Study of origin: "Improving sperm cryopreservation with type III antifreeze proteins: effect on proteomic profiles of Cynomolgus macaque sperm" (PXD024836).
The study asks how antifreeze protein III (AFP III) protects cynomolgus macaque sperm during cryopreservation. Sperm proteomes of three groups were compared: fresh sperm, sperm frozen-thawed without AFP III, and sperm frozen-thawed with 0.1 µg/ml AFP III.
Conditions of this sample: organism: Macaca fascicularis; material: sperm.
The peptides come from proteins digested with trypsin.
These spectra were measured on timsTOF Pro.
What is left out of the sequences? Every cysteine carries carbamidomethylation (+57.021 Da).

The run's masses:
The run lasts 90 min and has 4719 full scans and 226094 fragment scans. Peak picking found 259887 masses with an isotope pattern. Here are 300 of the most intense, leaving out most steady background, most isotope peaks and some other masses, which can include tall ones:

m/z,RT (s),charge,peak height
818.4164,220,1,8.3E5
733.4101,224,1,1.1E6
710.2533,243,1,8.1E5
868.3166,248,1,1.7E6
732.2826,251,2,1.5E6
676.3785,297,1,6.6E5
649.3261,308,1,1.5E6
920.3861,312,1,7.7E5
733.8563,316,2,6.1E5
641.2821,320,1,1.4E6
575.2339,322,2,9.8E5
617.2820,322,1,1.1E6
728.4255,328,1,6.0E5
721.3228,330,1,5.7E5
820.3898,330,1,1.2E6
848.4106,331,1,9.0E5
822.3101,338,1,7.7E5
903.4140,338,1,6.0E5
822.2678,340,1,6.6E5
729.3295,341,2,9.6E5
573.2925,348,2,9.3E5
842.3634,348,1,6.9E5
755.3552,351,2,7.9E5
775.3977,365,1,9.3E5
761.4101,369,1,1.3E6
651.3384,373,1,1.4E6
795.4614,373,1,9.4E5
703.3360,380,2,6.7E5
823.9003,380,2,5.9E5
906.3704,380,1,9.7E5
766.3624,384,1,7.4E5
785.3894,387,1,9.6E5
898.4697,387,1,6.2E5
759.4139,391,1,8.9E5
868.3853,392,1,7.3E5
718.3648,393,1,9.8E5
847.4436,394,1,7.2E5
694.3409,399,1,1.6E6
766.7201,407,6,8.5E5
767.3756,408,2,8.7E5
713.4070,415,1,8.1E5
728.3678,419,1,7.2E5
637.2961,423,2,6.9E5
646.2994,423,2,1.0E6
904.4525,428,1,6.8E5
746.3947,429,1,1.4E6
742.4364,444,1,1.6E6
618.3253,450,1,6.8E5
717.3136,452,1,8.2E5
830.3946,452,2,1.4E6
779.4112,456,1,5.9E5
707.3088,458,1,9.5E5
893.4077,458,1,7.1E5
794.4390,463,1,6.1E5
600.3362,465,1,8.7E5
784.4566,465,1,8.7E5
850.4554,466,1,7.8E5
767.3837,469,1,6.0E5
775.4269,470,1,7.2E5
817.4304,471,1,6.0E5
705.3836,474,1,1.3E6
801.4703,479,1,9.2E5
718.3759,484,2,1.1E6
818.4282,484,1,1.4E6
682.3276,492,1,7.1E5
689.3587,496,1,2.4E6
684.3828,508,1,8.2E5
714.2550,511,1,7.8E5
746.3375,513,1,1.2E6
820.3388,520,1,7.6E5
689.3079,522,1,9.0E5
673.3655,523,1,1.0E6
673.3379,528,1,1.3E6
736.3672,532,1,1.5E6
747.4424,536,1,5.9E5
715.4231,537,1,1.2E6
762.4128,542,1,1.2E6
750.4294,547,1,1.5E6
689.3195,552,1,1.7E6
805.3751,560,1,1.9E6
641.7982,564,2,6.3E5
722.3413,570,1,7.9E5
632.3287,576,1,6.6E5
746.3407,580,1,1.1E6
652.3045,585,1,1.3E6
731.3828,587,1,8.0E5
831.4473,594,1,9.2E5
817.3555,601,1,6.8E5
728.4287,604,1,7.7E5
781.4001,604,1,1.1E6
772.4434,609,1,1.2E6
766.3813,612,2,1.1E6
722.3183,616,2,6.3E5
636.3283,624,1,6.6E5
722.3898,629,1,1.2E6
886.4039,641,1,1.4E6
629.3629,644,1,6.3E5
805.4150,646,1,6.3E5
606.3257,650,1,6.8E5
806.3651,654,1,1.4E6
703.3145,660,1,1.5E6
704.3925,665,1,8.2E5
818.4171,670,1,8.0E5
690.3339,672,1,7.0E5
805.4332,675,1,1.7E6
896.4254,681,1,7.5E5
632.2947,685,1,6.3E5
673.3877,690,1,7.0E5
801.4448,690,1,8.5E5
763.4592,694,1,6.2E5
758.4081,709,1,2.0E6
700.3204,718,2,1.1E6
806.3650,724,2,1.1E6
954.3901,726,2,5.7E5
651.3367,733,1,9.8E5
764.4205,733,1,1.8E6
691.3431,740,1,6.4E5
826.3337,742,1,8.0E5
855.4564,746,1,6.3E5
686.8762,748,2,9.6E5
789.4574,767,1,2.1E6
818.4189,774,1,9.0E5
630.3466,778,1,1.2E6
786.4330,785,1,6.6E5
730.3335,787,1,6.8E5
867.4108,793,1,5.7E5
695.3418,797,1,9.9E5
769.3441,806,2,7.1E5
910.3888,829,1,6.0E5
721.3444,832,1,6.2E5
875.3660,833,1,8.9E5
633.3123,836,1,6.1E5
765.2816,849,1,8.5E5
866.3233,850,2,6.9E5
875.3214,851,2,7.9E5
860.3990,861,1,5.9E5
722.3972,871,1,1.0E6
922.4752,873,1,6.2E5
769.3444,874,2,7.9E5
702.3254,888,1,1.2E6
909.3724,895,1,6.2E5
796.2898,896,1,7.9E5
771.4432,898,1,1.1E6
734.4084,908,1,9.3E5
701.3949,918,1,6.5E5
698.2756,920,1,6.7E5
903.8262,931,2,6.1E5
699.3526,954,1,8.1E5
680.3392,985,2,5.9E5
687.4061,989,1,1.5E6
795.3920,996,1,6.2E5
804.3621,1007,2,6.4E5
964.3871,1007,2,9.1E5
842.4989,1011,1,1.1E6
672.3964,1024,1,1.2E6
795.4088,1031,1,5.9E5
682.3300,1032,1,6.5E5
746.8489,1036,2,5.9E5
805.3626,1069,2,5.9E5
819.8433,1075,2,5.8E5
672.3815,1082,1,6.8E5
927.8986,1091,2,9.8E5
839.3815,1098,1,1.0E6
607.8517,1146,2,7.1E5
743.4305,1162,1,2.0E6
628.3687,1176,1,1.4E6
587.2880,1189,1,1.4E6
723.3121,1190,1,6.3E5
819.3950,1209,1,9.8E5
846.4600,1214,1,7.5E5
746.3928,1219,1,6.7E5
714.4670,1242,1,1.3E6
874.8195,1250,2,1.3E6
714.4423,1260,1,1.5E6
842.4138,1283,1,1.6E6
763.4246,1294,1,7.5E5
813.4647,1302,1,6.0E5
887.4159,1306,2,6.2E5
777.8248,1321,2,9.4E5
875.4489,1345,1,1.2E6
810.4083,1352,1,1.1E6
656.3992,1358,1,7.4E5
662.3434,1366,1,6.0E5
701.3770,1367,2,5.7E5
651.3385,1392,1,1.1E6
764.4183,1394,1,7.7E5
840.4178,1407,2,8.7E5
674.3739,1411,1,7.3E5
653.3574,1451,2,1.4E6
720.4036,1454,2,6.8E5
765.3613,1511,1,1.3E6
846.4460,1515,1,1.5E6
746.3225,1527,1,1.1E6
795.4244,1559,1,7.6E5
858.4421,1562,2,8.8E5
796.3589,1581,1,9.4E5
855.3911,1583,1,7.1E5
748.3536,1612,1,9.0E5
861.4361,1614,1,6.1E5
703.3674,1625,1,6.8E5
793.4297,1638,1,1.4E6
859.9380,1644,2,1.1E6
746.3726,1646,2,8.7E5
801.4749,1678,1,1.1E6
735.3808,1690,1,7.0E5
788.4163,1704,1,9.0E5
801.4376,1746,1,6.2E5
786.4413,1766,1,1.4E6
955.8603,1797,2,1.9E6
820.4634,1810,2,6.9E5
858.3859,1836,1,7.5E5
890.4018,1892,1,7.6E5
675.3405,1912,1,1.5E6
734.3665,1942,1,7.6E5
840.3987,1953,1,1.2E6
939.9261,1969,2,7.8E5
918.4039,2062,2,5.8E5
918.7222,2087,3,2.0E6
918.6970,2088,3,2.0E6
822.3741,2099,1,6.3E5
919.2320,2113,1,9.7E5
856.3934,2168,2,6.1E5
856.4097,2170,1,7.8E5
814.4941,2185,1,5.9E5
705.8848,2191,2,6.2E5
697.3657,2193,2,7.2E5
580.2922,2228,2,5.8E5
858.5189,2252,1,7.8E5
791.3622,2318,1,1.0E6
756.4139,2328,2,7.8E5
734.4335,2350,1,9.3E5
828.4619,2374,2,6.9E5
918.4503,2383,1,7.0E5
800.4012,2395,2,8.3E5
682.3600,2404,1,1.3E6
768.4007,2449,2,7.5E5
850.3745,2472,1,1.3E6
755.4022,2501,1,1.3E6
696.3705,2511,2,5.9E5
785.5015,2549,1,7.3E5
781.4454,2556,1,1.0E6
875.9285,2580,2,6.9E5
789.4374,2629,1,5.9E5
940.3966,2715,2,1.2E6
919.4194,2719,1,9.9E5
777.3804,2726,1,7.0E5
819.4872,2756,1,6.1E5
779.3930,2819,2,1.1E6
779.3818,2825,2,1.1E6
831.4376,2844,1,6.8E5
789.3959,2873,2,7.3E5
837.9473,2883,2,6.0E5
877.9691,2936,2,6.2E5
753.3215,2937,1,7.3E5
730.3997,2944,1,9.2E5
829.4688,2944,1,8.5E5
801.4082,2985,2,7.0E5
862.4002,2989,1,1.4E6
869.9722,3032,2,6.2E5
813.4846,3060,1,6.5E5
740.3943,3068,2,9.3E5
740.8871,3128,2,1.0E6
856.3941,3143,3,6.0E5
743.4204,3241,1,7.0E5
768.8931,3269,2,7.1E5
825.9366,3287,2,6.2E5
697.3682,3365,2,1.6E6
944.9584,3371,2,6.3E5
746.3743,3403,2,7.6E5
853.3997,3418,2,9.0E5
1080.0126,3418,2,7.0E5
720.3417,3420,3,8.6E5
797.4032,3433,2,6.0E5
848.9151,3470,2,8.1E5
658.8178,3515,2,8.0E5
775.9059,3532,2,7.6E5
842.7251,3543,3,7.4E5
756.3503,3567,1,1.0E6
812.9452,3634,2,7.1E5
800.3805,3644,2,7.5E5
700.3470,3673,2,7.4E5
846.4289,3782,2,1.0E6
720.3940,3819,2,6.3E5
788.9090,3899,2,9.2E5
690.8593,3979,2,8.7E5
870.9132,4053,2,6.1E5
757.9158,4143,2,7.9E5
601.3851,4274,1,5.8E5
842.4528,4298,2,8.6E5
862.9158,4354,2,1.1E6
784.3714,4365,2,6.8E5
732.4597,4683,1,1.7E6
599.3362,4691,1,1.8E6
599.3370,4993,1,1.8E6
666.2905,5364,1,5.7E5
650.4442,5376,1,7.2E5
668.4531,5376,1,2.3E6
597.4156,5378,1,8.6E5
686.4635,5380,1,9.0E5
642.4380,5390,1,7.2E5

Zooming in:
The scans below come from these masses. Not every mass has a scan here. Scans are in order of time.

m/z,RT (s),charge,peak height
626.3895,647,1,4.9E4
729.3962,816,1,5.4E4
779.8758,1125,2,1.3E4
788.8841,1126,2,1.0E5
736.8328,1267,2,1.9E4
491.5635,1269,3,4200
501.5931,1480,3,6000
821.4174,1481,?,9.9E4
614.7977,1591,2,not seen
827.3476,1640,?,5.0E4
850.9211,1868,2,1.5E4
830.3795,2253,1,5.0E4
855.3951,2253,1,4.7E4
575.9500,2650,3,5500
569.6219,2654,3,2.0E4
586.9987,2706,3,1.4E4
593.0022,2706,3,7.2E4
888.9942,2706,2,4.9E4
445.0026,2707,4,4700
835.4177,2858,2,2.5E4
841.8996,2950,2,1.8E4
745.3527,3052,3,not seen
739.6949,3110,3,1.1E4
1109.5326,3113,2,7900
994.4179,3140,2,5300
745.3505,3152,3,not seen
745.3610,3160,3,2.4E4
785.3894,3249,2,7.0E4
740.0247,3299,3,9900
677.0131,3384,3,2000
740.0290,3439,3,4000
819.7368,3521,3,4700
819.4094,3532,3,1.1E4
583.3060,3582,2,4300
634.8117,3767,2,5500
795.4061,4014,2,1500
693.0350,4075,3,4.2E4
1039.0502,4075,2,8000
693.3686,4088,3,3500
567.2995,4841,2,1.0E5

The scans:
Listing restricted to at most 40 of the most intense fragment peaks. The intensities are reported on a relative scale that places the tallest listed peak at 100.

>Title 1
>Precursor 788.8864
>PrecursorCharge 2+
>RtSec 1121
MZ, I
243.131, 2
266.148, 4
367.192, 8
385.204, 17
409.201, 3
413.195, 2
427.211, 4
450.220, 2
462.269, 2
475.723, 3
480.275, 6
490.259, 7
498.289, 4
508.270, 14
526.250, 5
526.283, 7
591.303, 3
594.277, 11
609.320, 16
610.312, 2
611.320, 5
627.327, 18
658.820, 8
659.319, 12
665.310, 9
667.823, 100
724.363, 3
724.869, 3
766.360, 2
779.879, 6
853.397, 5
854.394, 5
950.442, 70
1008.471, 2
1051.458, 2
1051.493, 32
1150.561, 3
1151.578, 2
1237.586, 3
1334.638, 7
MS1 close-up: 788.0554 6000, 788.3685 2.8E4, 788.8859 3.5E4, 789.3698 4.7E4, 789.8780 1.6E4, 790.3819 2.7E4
Sequence: ELPSVTPSTAGSSSTR - 0.99
Explained peaks: 243.131 -> b2; 385.204 -> internal PSVT; 409.201 -> b4-H2O; 427.211 -> b4; 450.220 -> y4; 475.723 -> y10^2; 498.289 -> a5; 508.270 -> b5-H2O; 526.250 -> y11^2; 526.283 -> b5; 594.277 -> y6; 609.320 -> b6-H2O; 627.327 -> b6; 658.820 -> y14-H2O^2; 659.319 -> y14-H2O^2 isotope; 665.310 -> y7; 667.823 -> y14^2; 724.363 -> y15^2; 724.869 -> y15^2 isotope; 766.360 -> y8; 779.879 -> parent-H2O^2; 853.397 -> y9; 854.394 -> y9 isotope; 950.442 -> y10; 1051.493 -> y11; 1150.561 -> y12; 1237.586 -> y13; 1334.638 -> y14

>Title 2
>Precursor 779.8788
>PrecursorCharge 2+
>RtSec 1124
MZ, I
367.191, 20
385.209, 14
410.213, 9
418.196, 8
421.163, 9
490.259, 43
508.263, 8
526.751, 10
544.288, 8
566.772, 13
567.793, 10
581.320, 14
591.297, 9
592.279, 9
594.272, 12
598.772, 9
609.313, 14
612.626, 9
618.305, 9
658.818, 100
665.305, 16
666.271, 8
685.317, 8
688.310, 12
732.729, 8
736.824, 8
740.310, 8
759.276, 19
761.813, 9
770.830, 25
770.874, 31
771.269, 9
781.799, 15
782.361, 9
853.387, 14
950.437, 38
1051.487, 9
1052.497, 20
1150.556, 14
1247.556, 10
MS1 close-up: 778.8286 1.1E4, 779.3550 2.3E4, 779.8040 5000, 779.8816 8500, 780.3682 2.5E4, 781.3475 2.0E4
Sequence: unknown

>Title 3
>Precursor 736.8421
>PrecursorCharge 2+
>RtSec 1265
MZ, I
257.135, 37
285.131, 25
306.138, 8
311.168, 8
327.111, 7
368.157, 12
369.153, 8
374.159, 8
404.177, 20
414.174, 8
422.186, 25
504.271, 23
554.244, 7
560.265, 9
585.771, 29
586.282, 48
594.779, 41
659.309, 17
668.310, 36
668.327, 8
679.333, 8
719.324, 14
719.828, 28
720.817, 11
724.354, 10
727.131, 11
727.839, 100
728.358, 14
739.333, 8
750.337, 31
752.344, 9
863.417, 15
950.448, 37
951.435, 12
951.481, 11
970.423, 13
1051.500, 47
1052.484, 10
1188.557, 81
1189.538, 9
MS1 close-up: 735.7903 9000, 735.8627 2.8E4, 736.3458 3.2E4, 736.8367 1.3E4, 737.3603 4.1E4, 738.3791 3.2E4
Sequence: HFHTSIMDLSER - 0.99
Explained peaks: 257.135 -> a2; 285.131 -> b2; 374.159 -> y3-NH3; 404.177 -> b3-H2O; 422.186 -> b3; 504.271 -> y4; 585.771 -> y10-H2O^2; 594.779 -> y10^2; 659.309 -> y11-H2O^2; 668.310 -> y11^2; 727.839 -> parent-H2O^2; 750.337 -> y6; 863.417 -> y7; 950.448 -> y8; 1051.500 -> y9; 1188.557 -> y10

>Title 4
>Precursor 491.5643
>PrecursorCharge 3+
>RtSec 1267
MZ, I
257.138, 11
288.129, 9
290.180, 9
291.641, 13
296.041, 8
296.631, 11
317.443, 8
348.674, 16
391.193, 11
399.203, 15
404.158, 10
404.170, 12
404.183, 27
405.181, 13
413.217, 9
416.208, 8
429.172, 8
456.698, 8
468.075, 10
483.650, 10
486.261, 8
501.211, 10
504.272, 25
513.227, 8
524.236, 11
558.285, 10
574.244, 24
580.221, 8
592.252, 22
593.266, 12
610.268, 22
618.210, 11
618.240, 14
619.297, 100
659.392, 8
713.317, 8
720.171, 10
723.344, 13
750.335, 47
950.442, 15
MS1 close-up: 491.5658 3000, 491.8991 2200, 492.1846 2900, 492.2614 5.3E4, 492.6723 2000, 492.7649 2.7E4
The same neutral mass as scan 3, in a different charge state and at about the same time. The peaks in common include scan 3's y4, y6 and y8.
Sequence: HFHTSIMDLSER - 0.90
Explained peaks: 257.138 -> a2; 296.631 -> b5-H2O^2; 391.193 -> y3; 404.183 -> b3-H2O; 486.261 -> y4-H2O; 504.272 -> y4; 592.252 -> b5-H2O; 610.268 -> b5; 619.297 -> y5; 723.344 -> b6; 750.335 -> y6; 950.442 -> y8

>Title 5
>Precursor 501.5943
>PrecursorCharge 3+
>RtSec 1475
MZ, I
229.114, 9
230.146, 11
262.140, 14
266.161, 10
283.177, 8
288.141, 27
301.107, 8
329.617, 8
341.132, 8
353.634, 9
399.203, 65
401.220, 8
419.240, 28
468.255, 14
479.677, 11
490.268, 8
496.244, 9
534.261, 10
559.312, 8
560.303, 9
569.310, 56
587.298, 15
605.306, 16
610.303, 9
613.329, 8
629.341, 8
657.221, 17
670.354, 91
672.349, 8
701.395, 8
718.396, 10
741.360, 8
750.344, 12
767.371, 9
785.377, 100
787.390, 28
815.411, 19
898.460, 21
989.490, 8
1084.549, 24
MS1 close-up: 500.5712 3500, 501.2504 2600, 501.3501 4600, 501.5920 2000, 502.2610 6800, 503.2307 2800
Sequence: HPAIWIDTGIHSR - 0.99
Explained peaks: 229.114 -> internal ID; 288.141 -> b3-H2O; 399.203 -> y3; 401.220 -> b4-H2O; 419.240 -> b4; 468.255 -> internal PAIW; 496.244 -> b9^2; 534.261 -> y9-NH3^2; 569.310 -> y5; 587.298 -> b5-H2O; 605.306 -> b5; 670.354 -> y6; 718.396 -> b6; 767.371 -> y7-H2O; 785.377 -> y7; 815.411 -> b7-H2O; 898.460 -> y8; 1084.549 -> y9

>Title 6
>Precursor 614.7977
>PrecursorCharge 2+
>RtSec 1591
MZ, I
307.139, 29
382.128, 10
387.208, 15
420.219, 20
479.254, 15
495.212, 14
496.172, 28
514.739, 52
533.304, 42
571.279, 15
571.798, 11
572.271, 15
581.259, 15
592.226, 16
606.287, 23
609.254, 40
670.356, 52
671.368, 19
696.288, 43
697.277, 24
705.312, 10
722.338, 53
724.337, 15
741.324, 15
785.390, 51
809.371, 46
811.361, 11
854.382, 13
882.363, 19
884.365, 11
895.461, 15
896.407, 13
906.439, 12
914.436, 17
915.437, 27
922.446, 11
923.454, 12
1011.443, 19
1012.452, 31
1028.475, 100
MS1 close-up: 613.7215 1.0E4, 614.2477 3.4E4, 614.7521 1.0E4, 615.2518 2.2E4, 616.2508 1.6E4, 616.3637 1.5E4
Sequence: SLNEDHLLCK - 0.99
Explained peaks: 307.139 -> y2; 420.219 -> y3; 479.254 -> internal DHLL; 495.212 -> internal EDHL; 496.172 -> internal NEDH; 514.739 -> y8^2; 533.304 -> y4; 571.279 -> y9^2; 606.287 -> parent-NH3^2; 670.356 -> y5; 696.288 -> b6; 785.390 -> y6; 809.371 -> b7; 896.407 -> y7-H2O; 914.436 -> y7; 922.446 -> b8; 923.454 -> b8 isotope; 1011.443 -> y8-NH3; 1028.475 -> y8

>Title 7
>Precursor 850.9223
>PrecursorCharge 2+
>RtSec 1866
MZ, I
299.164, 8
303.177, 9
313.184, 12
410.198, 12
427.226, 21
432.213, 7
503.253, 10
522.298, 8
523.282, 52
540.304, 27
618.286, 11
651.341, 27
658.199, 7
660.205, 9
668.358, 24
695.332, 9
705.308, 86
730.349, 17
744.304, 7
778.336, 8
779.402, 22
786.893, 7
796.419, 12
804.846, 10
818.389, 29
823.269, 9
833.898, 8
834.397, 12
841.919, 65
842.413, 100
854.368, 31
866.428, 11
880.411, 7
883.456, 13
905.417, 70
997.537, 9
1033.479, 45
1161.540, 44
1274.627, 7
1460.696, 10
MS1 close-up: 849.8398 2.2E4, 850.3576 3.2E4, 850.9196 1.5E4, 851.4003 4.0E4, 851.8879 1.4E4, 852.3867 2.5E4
Sequence: QIANLQQSISDAEQR - 0.99
Explained peaks: 303.177 -> y2; 313.184 -> b3; 410.198 -> b4-NH3; 427.226 -> b4; 432.213 -> y3; 503.253 -> y4; 522.298 -> b5-H2O; 523.282 -> b5-NH3; 540.304 -> b5; 618.286 -> y5; 651.341 -> b6-NH3; 668.358 -> b6; 705.308 -> y6; 730.349 -> y13^2; 779.402 -> b7-NH3; 786.893 -> y14^2; 796.419 -> b7; 818.389 -> y7; 841.919 -> parent-H2O^2; 842.413 -> parent-NH3^2; 866.428 -> b8-NH3; 883.456 -> b8; 905.417 -> y8; 1033.479 -> y9; 1161.540 -> y10; 1274.627 -> y11

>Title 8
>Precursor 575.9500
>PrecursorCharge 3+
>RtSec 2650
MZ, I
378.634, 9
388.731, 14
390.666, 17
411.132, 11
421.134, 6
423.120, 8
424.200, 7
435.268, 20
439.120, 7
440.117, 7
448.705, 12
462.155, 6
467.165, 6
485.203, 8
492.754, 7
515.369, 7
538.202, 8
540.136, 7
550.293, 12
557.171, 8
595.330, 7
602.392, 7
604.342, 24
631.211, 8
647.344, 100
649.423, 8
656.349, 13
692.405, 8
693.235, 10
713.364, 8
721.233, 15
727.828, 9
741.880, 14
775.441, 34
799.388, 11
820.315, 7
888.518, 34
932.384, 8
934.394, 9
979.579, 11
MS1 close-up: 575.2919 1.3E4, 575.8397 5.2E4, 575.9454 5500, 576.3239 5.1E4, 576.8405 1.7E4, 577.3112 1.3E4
Sequence: QN[Deamidated]GGCGYVLKPDFLR with an M+1 precursor - 0.70; alternatively QNGGCGYVLKPDFLR with an M+2 precursor - 0.15; alternatively Q[Deamidated]NGGCGYVLKPDFLR with an M+1 precursor - 0.05
A deamidated peptide is hard to tell from a heavier isotope of the unmodified one.
Explained peaks (best match): 435.268 -> y3; 550.293 -> y4; 557.171 -> b6-H2O; 595.330 -> y10-H2O^2; 604.342 -> y10^2; 647.344 -> y5; 775.441 -> y6; 888.518 -> y7; 932.384 -> b9-H2O

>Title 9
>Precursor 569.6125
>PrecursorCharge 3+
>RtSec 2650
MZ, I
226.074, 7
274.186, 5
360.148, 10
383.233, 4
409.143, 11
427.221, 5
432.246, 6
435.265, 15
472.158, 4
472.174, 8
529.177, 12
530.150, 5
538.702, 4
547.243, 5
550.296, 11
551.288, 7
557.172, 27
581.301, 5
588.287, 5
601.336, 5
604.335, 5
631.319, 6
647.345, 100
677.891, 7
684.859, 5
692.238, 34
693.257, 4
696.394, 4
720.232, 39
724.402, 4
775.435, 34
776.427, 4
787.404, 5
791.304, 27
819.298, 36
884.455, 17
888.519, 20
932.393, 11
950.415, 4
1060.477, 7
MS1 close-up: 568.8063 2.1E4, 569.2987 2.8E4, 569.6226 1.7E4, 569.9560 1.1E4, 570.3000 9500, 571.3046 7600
Sequence: [Gln->pyro-Glu]-QNGGCGYVLKPDFLR - 0.99
Explained peaks: 360.148 -> internal PDF; 435.265 -> y3; 529.177 -> a6; 550.296 -> y4; 557.172 -> b6; 604.335 -> y10^2; 647.345 -> y5; 692.238 -> a7; 720.232 -> b7; 775.435 -> y6; 791.304 -> a8; 819.298 -> b8; 888.519 -> y7; 1060.477 -> b10

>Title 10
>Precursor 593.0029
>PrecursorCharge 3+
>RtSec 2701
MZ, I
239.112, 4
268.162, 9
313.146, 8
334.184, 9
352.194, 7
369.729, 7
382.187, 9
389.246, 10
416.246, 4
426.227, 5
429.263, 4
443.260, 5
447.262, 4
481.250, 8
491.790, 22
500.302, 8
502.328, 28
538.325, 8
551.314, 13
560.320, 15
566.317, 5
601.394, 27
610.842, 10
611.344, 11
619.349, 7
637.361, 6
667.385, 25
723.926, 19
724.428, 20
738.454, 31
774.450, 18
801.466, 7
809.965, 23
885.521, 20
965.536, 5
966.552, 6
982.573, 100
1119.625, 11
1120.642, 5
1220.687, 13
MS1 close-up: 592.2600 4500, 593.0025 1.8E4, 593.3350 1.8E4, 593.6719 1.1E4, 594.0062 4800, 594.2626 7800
Sequence: SAATLITHPFHVITLR - 0.99
Explained peaks: 239.112 -> internal TH; 313.146 -> b4-H2O; 334.184 -> internal ITH-H2O; 352.194 -> internal ITH; 369.729 -> y6^2; 382.187 -> internal HPF; 389.246 -> y3; 426.227 -> b5-H2O; 429.263 -> internal TLIT; 443.260 -> y7^2; 481.250 -> internal PFHV; 491.790 -> y8^2; 502.328 -> y4; 551.314 -> y9-H2O^2; 560.320 -> y9^2; 601.394 -> y5; 610.842 -> y10^2; 611.344 -> y10^2 isotope; 667.385 -> y11^2; 723.926 -> y12^2; 724.428 -> y12^2 isotope; 738.454 -> y6; 774.450 -> y13^2; 809.965 -> y14^2; 885.521 -> y7; 965.536 -> y8-NH3; 982.573 -> y8; 1119.625 -> y9; 1220.687 -> y10

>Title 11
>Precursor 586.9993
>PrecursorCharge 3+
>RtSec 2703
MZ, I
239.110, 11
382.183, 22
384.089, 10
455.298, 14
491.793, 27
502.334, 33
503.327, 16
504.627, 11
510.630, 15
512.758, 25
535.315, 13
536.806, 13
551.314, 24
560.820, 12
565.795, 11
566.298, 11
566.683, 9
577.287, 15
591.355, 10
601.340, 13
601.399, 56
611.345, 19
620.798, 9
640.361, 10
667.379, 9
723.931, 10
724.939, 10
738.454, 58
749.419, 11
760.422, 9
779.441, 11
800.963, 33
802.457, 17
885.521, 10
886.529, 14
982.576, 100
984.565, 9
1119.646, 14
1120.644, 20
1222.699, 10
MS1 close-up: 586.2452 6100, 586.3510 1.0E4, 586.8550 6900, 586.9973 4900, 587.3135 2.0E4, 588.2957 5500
Against scan 10, the neutral mass is about 18.01 Da lighter. Recurring here: scan 10's y5, y6, y7, y8, y8^2, y9, y11^2 and y12^2. Shifted by that mass, divided by the ion's charge: that scan's y14^2 to 800.963.
Sequence: SAAT[Dehydrated]LITHPFHVITLR - 0.85; alternatively another sequence or form - 0.15
Explained peaks: 239.110 -> internal TH; 382.183 -> internal HPF; 491.793 -> y8^2; 502.334 -> y4; 510.630 -> y13^3; 551.314 -> y9-H2O^2; 601.399 -> y5; 640.361 -> b7; 667.379 -> y11^2; 723.931 -> y12^2; 738.454 -> y6; 800.963 -> y14^2; 885.521 -> y7; 982.576 -> y8; 1119.646 -> y9

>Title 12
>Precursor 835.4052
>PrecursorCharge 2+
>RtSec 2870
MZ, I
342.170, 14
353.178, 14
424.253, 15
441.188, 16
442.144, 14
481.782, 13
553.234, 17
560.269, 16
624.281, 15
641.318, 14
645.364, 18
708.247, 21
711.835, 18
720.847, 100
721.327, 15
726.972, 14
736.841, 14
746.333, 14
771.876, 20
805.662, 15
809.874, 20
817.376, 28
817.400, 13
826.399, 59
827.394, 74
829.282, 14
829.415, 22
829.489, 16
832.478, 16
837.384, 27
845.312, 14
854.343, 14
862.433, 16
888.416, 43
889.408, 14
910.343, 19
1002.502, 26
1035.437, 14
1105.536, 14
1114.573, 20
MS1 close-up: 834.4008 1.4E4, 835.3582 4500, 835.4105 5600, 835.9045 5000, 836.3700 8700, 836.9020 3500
Sequence: QTPNDLLAAGFEEHK - 0.80; alternatively another sequence or form - 0.20
Explained peaks: 711.835 -> y13-H2O^2; 720.847 -> y13^2; 746.333 -> y6; 817.376 -> y7; 826.399 -> parent-H2O^2; 888.416 -> y8; 1114.573 -> y10

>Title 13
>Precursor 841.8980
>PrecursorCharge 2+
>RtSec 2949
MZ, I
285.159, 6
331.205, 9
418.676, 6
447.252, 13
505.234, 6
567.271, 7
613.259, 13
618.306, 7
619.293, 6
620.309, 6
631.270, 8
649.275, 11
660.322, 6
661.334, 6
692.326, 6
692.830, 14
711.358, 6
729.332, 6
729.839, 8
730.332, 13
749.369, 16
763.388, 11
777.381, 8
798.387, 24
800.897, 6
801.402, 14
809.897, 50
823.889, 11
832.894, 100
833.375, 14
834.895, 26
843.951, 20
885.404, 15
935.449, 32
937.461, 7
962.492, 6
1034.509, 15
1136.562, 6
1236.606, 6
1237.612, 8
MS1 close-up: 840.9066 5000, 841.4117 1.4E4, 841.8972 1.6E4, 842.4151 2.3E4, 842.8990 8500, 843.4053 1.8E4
Sequence: EGLM[Oxidation]TTVHSYTATQK - 0.99
Explained peaks: 447.252 -> y4; 631.270 -> b6-H2O; 649.275 -> b6; 660.322 -> y12-CH4SO^2; 692.326 -> y12^2; 711.358 -> y6; 730.332 -> b7-H2O; 777.381 -> y14^2; 798.387 -> y7; 809.897 -> parent-CH4SO^2; 832.894 -> parent-H2O^2; 833.375 -> parent-NH3^2; 885.404 -> b8; 935.449 -> y8; 1034.509 -> y9; 1236.606 -> y11; 1237.612 -> y11 isotope

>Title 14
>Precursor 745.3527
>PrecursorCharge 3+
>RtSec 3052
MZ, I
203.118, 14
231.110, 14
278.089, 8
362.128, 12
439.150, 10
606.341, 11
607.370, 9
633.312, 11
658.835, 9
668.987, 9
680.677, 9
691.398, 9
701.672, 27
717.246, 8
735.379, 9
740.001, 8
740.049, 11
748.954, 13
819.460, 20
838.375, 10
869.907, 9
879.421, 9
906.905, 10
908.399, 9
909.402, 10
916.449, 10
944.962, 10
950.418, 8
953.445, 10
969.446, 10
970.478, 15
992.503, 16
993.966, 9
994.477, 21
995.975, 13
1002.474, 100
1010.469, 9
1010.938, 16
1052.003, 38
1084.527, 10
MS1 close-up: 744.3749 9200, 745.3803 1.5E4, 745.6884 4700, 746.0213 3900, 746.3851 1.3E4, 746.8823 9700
Sequence: MVN[Deamidated]GQEELHIISM[Oxidation]ETTSIGK - 0.90
Explained peaks: 203.118 -> a2; 606.341 -> y6; 633.312 -> b11^2; 701.672 -> y19^3; 735.379 -> y7; 906.905 -> b16-H2O^2; 916.449 -> y16^2; 944.962 -> y17^2; 950.418 -> b17-H2O^2; 969.446 -> y9; 970.478 -> y18-CH4SO^2; 993.966 -> y18-NH3^2; 1002.474 -> y18^2; 1052.003 -> y19^2

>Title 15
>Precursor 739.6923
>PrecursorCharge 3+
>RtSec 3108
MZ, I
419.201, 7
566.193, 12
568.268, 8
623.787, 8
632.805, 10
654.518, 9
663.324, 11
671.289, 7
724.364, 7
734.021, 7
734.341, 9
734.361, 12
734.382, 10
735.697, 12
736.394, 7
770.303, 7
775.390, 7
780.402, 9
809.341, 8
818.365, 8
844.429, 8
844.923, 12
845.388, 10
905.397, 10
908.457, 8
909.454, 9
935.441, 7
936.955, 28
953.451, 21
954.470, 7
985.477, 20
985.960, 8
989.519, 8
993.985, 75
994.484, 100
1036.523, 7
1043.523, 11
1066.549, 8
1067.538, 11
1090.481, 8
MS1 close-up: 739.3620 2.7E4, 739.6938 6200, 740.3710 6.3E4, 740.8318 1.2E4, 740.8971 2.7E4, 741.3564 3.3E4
Sequence: MVNGQEELHIISMETTSIGK - 0.90
Explained peaks: 734.021 -> parent-NH3^3; 734.361 -> parent-NH3^3 isotope; 770.303 -> b7-H2O; 844.429 -> y15^2; 908.457 -> y16^2; 935.441 -> y9-H2O; 936.955 -> y17^2; 953.451 -> y9; 985.477 -> y18-NH3^2; 993.985 -> y18^2; 994.484 -> y18^2 isotope; 1043.523 -> y19^2; 1066.549 -> y10

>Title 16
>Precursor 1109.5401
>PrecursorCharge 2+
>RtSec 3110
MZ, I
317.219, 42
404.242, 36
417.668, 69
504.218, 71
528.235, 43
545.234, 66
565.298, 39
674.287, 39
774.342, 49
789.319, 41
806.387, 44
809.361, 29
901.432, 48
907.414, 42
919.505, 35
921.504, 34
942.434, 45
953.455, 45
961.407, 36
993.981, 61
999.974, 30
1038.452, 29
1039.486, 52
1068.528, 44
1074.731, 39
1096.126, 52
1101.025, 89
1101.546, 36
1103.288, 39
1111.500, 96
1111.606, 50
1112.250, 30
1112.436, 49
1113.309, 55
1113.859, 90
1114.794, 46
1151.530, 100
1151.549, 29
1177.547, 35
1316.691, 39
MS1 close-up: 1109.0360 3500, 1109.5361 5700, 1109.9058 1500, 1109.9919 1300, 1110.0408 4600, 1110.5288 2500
Sequence: MVNGQEELHIISMETTSIGK with an M+1 precursor - 0.80; alternatively another sequence or form - 0.20
Explained peaks: 317.219 -> y3; 806.387 -> b14^2; 907.414 -> b16^2; 942.434 -> b17-NH3^2; 953.455 -> y9; 993.981 -> y18^2; 1038.452 -> b9; 1151.549 -> b10; 1316.691 -> y12

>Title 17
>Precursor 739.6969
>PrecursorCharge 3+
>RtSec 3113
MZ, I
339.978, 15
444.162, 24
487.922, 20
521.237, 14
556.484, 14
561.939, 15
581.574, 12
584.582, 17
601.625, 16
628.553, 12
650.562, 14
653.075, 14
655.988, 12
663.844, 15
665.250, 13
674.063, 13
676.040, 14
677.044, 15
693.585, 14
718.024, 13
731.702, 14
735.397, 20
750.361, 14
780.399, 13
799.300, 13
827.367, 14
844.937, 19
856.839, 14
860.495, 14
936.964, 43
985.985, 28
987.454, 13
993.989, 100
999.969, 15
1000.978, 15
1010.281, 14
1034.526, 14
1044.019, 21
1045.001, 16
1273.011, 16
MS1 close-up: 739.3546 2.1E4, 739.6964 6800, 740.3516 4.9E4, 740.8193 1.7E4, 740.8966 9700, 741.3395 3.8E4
Sequence: MVNGQEELHIISMETTSIGK - 0.60; alternatively another sequence or form - 0.40
Explained peaks: 735.397 -> y7; 936.964 -> y17^2; 993.989 -> y18^2; 1034.526 -> y19-H2O^2

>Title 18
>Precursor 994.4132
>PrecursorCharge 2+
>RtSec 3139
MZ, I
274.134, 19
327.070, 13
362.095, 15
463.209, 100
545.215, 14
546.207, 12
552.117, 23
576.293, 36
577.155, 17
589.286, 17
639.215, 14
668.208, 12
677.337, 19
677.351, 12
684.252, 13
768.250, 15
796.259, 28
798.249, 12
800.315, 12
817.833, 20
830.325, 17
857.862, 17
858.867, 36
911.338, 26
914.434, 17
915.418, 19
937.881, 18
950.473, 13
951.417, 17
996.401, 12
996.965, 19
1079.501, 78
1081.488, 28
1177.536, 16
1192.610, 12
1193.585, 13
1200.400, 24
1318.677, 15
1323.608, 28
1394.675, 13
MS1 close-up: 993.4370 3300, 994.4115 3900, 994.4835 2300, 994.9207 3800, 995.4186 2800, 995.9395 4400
Sequence: ICCCAMLECLTLSDNK - 0.99
Explained peaks: 463.209 -> y4; 576.293 -> y5; 677.351 -> y6; 796.259 -> b6; 857.862 -> y14^2; 937.881 -> y15^2; 950.473 -> y8; 1079.501 -> y9; 1192.610 -> y10; 1323.608 -> y11; 1394.675 -> y12

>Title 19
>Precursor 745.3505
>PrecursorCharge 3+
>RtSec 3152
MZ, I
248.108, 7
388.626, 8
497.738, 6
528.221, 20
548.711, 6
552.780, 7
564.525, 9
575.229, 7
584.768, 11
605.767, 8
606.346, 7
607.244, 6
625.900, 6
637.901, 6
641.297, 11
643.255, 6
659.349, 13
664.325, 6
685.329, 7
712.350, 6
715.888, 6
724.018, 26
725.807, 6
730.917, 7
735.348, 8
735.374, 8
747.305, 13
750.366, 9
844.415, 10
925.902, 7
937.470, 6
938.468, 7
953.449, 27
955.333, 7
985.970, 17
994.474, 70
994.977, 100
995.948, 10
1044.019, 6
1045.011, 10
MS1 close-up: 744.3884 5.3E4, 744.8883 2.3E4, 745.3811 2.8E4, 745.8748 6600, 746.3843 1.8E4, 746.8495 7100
Sequence: M[Oxidation]VN[Deamidated]GQEELHIISMETTSIGK - 0.75; alternatively M[Oxidation]VNGQ[Deamidated]EELHIISMETTSIGK - 0.10
Localization is not certain.
Explained peaks (best match): 528.221 -> b9^2; 584.768 -> b10^2; 606.346 -> y6; 641.297 -> b11^2; 724.018 -> parent-CH4SO^3; 735.374 -> y7; 844.415 -> y15^2; 953.449 -> y9; 985.970 -> y18-NH3^2; 994.474 -> y18^2; 994.977 -> y18^2 isotope; 1044.019 -> y19^2

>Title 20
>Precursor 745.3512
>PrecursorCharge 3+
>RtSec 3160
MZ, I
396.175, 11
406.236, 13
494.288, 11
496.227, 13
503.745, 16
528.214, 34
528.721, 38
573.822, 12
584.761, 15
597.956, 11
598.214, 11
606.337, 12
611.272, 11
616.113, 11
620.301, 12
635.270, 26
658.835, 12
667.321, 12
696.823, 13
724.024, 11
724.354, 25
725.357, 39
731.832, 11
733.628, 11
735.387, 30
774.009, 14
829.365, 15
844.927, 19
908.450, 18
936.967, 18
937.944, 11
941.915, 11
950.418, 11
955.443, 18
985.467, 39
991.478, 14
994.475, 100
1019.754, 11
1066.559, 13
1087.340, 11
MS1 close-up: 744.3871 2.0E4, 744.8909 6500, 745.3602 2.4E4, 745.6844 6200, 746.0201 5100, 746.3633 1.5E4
Relative to scan 15, the neutral mass is about 16.98 Da heavier. Shared peaks include scan 15's y10, y16^2 and y17^2.
Sequence: M[Oxidation]VN[Deamidated]GQEELHIISMETTSIGK - 0.75; alternatively another sequence or form - 0.25
Explained peaks: 528.214 -> b9^2; 584.761 -> b10^2; 606.337 -> y6; 658.835 -> y12^2; 724.024 -> parent-CH4SO^3; 724.354 -> parent-CH4SO^3 isotope; 735.387 -> y7; 908.450 -> y16^2; 936.967 -> y17^2; 950.418 -> b17-H2O^2; 985.467 -> y18-H2O^2; 994.475 -> y18^2; 1066.559 -> y10

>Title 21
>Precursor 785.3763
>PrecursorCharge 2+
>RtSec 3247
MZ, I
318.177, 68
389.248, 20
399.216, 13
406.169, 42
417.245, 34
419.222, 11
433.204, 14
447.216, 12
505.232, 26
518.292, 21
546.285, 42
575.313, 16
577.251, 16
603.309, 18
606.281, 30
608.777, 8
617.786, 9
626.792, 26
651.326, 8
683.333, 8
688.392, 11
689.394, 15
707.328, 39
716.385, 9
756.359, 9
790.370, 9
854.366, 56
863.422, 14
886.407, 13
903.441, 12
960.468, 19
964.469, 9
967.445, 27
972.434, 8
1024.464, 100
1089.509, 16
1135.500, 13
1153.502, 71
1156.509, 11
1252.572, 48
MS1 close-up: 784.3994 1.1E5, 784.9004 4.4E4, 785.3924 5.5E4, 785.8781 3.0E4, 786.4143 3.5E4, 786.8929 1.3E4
Sequence: FGIVEGLM[Oxidation]TTVHSY - 0.99
Explained peaks: 318.177 -> b3; 389.248 -> a4; 399.216 -> internal GIVE; 406.169 -> y3; 417.245 -> b4; 505.232 -> y4; 518.292 -> a5; 546.285 -> b5; 575.313 -> a6; 577.251 -> y10^2; 603.309 -> b6; 606.281 -> y5; 617.786 -> y11-H2O^2; 626.792 -> y11^2; 651.326 -> b12^2; 683.333 -> y12^2; 688.392 -> a7; 707.328 -> y6; 716.385 -> b7; 854.366 -> y7; 863.422 -> b8; 903.441 -> y8-CH4SO; 960.468 -> y9-CH4SO; 964.469 -> b9; 967.445 -> y8; 1024.464 -> y9; 1089.509 -> y10-CH4SO; 1135.500 -> y10-H2O; 1153.502 -> y10; 1252.572 -> y11

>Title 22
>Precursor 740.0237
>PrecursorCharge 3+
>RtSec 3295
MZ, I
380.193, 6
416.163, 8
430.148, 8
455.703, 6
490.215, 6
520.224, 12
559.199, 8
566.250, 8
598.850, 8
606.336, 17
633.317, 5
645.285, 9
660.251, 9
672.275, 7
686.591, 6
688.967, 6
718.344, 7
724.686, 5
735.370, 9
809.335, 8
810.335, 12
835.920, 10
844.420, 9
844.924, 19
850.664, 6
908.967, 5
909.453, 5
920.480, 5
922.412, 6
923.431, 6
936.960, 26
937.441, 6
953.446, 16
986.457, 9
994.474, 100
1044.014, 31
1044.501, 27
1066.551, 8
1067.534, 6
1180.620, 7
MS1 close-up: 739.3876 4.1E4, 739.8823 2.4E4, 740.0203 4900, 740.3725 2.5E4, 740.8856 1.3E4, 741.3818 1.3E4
Relative to scan 15, the neutral mass is about 0.99 Da heavier. Recurring here: scan 15's y9, y10, y15^2 and y17^2. Shifted by that mass, divided by the ion's charge: scan 15's y18^2 to 994.474, y19^2 to 1044.014.
Sequence: MVN[Deamidated]GQEELHIISMETTSIGK - 0.90
Explained peaks: 520.224 -> b9^2; 606.336 -> y6; 633.317 -> b11^2; 660.251 -> b6; 718.344 -> y7-NH3; 735.370 -> y7; 835.920 -> y15-NH3^2; 844.420 -> y15^2; 936.960 -> y17^2; 953.446 -> y9; 994.474 -> y18^2; 1044.014 -> y19^2; 1066.551 -> y10

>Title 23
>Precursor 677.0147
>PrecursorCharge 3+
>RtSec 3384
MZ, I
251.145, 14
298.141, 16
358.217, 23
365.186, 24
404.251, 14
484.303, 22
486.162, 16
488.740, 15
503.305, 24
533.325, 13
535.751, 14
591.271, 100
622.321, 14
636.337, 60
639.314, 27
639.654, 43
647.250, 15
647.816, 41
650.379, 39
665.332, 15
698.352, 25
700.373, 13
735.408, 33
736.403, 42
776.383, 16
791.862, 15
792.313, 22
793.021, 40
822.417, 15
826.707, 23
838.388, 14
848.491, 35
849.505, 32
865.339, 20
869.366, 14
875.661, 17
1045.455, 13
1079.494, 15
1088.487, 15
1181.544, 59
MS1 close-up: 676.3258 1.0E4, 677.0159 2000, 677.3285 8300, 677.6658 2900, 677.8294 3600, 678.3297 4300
Sequence: no peptide assigned

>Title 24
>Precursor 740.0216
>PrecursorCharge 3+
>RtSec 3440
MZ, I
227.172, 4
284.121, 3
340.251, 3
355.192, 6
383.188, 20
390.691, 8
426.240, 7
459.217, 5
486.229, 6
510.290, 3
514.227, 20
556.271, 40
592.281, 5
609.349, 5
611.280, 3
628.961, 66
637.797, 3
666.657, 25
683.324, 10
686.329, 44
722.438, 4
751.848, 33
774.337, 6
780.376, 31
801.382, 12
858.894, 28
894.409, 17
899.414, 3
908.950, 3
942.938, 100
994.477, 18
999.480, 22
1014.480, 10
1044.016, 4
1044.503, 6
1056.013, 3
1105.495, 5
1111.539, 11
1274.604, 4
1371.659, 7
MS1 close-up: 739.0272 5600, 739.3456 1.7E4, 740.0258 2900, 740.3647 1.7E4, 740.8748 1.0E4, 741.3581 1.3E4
Sequence: none found

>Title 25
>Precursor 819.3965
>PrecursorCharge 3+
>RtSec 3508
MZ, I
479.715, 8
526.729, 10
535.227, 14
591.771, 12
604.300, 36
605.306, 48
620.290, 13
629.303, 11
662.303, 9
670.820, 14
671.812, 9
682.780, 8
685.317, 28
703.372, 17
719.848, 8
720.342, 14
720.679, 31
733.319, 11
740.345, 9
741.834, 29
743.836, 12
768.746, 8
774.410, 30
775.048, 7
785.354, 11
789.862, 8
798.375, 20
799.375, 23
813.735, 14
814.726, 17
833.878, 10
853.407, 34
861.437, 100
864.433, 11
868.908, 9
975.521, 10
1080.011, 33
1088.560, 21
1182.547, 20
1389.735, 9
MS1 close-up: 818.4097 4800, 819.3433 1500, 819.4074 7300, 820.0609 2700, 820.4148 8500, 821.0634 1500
Sequence: TGPFAEHSNQLWNISAVPSWSK - 0.90
Explained peaks: 526.729 -> b10-NH3^2; 535.227 -> b10^2; 591.771 -> b11^2; 604.300 -> y5; 629.303 -> y11-NH3^2; 703.372 -> y6; 733.319 -> b13-NH3^2; 741.834 -> b13^2; 774.410 -> y7; 789.862 -> b14-NH3^2; 798.375 -> b14^2; 813.735 -> parent-NH3^3; 861.437 -> y8; 868.908 -> b16-NH3^2; 1088.560 -> y10; 1182.547 -> b11

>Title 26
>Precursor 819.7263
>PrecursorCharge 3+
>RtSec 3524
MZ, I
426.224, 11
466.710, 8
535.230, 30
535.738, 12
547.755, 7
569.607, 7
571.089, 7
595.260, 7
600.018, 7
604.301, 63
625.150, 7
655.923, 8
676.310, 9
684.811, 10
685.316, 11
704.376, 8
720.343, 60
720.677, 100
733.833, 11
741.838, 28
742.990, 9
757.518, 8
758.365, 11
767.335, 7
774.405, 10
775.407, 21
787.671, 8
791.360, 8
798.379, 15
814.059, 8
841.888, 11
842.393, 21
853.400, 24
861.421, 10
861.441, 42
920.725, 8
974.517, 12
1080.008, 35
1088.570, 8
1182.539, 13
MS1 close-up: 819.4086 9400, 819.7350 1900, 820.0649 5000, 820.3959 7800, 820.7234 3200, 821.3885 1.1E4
Sequence: TGPFAEHSNQLWNISAVPSWSK with an M+1 precursor - 0.90
Explained peaks: 535.230 -> b10^2; 604.301 -> y5; 684.811 -> b12^2; 685.316 -> b12^2 isotope; 741.838 -> b13^2; 774.405 -> y7; 775.407 -> y7 isotope; 798.379 -> b14^2; 841.888 -> b15^2; 842.393 -> b15^2 isotope; 861.441 -> y8; 974.517 -> y9; 1088.570 -> y10; 1182.539 -> b11

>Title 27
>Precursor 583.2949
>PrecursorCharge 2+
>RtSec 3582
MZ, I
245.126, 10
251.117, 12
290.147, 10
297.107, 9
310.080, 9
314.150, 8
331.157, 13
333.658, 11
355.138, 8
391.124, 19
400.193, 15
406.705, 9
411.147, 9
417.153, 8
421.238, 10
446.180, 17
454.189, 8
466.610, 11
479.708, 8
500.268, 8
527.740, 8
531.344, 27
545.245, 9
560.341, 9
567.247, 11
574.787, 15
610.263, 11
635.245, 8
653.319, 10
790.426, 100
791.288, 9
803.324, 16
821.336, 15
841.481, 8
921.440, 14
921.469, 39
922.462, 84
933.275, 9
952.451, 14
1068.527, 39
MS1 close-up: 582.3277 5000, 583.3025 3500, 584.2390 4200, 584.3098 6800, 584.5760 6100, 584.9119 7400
Sequence: PFMGSDVSVVK - 0.99
Explained peaks: 245.126 -> b2; 391.124 -> internal MGSD; 531.344 -> y5; 574.787 -> parent-NH3^2; 635.245 -> b6; 790.426 -> y8; 803.324 -> b8-H2O; 821.336 -> b8; 921.469 -> y9; 1068.527 -> y10

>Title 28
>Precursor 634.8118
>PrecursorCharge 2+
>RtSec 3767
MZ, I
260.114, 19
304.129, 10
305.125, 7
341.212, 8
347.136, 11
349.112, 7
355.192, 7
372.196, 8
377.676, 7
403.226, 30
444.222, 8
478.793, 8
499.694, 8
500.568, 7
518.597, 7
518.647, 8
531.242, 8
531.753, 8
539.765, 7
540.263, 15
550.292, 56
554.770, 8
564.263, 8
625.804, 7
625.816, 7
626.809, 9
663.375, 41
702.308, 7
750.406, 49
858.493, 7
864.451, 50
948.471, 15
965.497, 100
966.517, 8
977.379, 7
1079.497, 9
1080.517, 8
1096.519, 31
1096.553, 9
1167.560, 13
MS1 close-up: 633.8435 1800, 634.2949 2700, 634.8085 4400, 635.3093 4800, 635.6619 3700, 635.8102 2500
Sequence: TAMTNSLFIDR - 0.99
Explained peaks: 304.129 -> b3; 347.136 -> internal MTN; 403.226 -> y3; 539.765 -> y9-H2O^2; 540.263 -> y9-NH3^2; 550.292 -> y4; 625.804 -> parent-H2O^2; 663.375 -> y5; 702.308 -> b7-NH3; 750.406 -> y6; 864.451 -> y7; 948.471 -> y8-NH3; 965.497 -> y8; 1079.497 -> y9-NH3; 1167.560 -> y10

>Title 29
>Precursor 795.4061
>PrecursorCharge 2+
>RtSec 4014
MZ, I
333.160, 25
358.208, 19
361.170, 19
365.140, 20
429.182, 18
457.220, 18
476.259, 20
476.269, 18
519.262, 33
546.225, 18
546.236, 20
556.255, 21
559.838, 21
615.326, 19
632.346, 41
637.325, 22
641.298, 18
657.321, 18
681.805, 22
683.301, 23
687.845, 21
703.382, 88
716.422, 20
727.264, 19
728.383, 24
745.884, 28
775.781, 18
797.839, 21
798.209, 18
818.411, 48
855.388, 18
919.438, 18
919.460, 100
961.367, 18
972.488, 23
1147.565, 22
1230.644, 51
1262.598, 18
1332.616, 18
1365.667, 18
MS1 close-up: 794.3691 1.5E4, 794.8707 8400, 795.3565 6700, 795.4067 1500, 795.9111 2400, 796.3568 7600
Sequence: LITDDLTDAIICAR - 0.99
Explained peaks: 519.262 -> y4; 615.326 -> y5-NH3; 632.346 -> y5; 703.382 -> y6; 818.411 -> y7; 919.460 -> y8; 1147.565 -> y10; 1262.598 -> y11

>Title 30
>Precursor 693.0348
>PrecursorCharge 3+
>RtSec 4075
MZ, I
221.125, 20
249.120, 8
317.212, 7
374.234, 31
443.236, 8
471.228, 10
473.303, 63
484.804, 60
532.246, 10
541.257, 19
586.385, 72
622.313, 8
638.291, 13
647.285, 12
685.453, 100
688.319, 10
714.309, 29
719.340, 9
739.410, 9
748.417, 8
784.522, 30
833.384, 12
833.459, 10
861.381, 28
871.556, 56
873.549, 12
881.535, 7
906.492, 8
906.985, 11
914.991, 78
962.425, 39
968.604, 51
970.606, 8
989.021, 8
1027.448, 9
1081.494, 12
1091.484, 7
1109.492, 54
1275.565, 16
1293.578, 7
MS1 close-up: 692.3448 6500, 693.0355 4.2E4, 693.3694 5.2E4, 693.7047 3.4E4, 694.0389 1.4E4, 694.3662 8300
Sequence: TFYGLHQDFPSVVLVGLGK - 0.99
Explained peaks: 221.125 -> a2; 249.120 -> b2; 317.212 -> y3; 374.234 -> y4; 471.228 -> internal YGLH; 473.303 -> y5; 484.804 -> y10^2; 586.385 -> y6; 638.291 -> b11-H2O^2; 647.285 -> b11^2; 685.453 -> y7; 688.319 -> b12-NH3^2; 719.340 -> b6; 739.410 -> y14-H2O^2; 748.417 -> y14^2; 784.522 -> y8; 833.459 -> y16^2; 871.556 -> y9; 914.991 -> y17^2; 962.425 -> b8; 968.604 -> y10; 1081.494 -> a9; 1091.484 -> b9-H2O; 1109.492 -> b9; 1275.565 -> b11-H2O; 1293.578 -> b11

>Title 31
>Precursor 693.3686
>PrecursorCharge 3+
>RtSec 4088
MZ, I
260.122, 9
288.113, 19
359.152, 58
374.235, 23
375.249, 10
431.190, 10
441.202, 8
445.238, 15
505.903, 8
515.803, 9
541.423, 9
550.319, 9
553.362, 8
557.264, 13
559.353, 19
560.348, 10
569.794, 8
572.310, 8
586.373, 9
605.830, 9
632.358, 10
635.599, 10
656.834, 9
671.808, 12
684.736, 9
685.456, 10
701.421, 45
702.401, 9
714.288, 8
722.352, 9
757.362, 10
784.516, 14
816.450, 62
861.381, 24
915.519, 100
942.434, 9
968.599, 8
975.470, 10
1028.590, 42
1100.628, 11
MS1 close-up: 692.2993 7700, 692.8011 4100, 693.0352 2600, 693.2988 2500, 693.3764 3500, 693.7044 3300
Sequence: TFYGLHQDFPSVVLVGLGK with an M+1 precursor - 0.40; alternatively another sequence or form - 0.60
Explained peaks: 374.235 -> y4; 685.456 -> y7; 784.516 -> y8; 968.599 -> y10

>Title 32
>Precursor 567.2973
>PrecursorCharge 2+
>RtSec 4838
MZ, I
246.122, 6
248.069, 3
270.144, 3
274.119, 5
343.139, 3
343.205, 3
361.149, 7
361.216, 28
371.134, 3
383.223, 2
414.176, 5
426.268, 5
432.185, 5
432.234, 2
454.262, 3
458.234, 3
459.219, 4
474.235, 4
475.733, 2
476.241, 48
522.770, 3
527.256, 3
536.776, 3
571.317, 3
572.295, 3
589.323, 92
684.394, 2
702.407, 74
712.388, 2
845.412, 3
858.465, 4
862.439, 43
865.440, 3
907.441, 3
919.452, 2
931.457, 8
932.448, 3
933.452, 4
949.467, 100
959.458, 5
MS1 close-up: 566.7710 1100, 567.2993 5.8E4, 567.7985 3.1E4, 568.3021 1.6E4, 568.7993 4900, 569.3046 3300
Sequence: ALSCLLDSVR - 0.99
Explained peaks: 246.122 -> internal CL-CO; 248.069 -> internal SC; 274.119 -> internal CL; 343.139 -> internal LSC-H2O; 343.205 -> y3-H2O; 361.149 -> internal LSC; 361.216 -> y3; 414.176 -> b4-H2O; 432.185 -> b4; 458.234 -> y4-H2O; 459.219 -> y4-NH3; 474.235 -> internal LSCL; 476.241 -> y4; 522.770 -> y9-H2O^2; 527.256 -> b5-H2O; 571.317 -> y5-H2O; 572.295 -> y5-NH3; 589.323 -> y5; 684.394 -> y6-H2O; 702.407 -> y6; 845.412 -> y7-NH3; 862.439 -> y7; 931.457 -> y8-H2O; 932.448 -> y8-NH3; 933.452 -> y8-NH3 isotope; 949.467 -> y8

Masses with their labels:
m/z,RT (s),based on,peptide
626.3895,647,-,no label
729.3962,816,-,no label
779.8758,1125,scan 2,no label
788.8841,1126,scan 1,ELPSVTPSTAGSSSTR
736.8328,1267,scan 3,HFHTSIMDLSER
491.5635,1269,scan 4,HFHTSIMDLSER
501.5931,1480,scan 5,HPAIWIDTGIHSR
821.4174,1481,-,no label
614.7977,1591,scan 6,SLNEDHLLCK
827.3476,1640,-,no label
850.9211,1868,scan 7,QIANLQQSISDAEQR
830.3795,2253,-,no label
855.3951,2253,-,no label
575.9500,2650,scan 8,QN[Deamidated]GGCGYVLKPDFLR with an M+1 precursor (uncertain)
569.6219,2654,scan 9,[Gln->pyro-Glu]-QNGGCGYVLKPDFLR
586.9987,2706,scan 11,SAAT[Dehydrated]LITHPFHVITLR
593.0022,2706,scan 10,SAATLITHPFHVITLR
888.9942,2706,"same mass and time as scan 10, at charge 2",SAATLITHPFHVITLR
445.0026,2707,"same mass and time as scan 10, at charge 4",SAATLITHPFHVITLR
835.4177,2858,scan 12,QTPNDLLAAGFEEHK (uncertain)
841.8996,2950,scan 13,EGLM[Oxidation]TTVHSYTATQK
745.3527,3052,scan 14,MVN[Deamidated]GQEELHIISM[Oxidation]ETTSIGK
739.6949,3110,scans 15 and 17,MVNGQEELHIISMETTSIGK
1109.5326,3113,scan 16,MVNGQEELHIISMETTSIGK with an M+1 precursor (uncertain)
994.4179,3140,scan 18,ICCCAMLECLTLSDNK
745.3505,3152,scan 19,M[Oxidation]VN[Deamidated]GQEELHIISMETTSIGK (site uncertain)
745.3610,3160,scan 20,M[Oxidation]VN[Deamidated]GQEELHIISMETTSIGK (uncertain)
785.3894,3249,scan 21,FGIVEGLM[Oxidation]TTVHSY
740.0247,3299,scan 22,MVN[Deamidated]GQEELHIISMETTSIGK
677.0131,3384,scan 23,no label
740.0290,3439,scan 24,no label
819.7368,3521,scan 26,TGPFAEHSNQLWNISAVPSWSK with an M+1 precursor
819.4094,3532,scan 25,TGPFAEHSNQLWNISAVPSWSK
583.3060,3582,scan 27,PFMGSDVSVVK
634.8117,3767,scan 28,TAMTNSLFIDR
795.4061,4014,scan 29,LITDDLTDAIICAR
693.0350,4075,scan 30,TFYGLHQDFPSVVLVGLGK
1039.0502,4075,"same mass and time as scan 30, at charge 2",TFYGLHQDFPSVVLVGLGK
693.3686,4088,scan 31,TFYGLHQDFPSVVLVGLGK with an M+1 precursor (only a guess)
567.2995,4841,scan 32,ALSCLLDSVR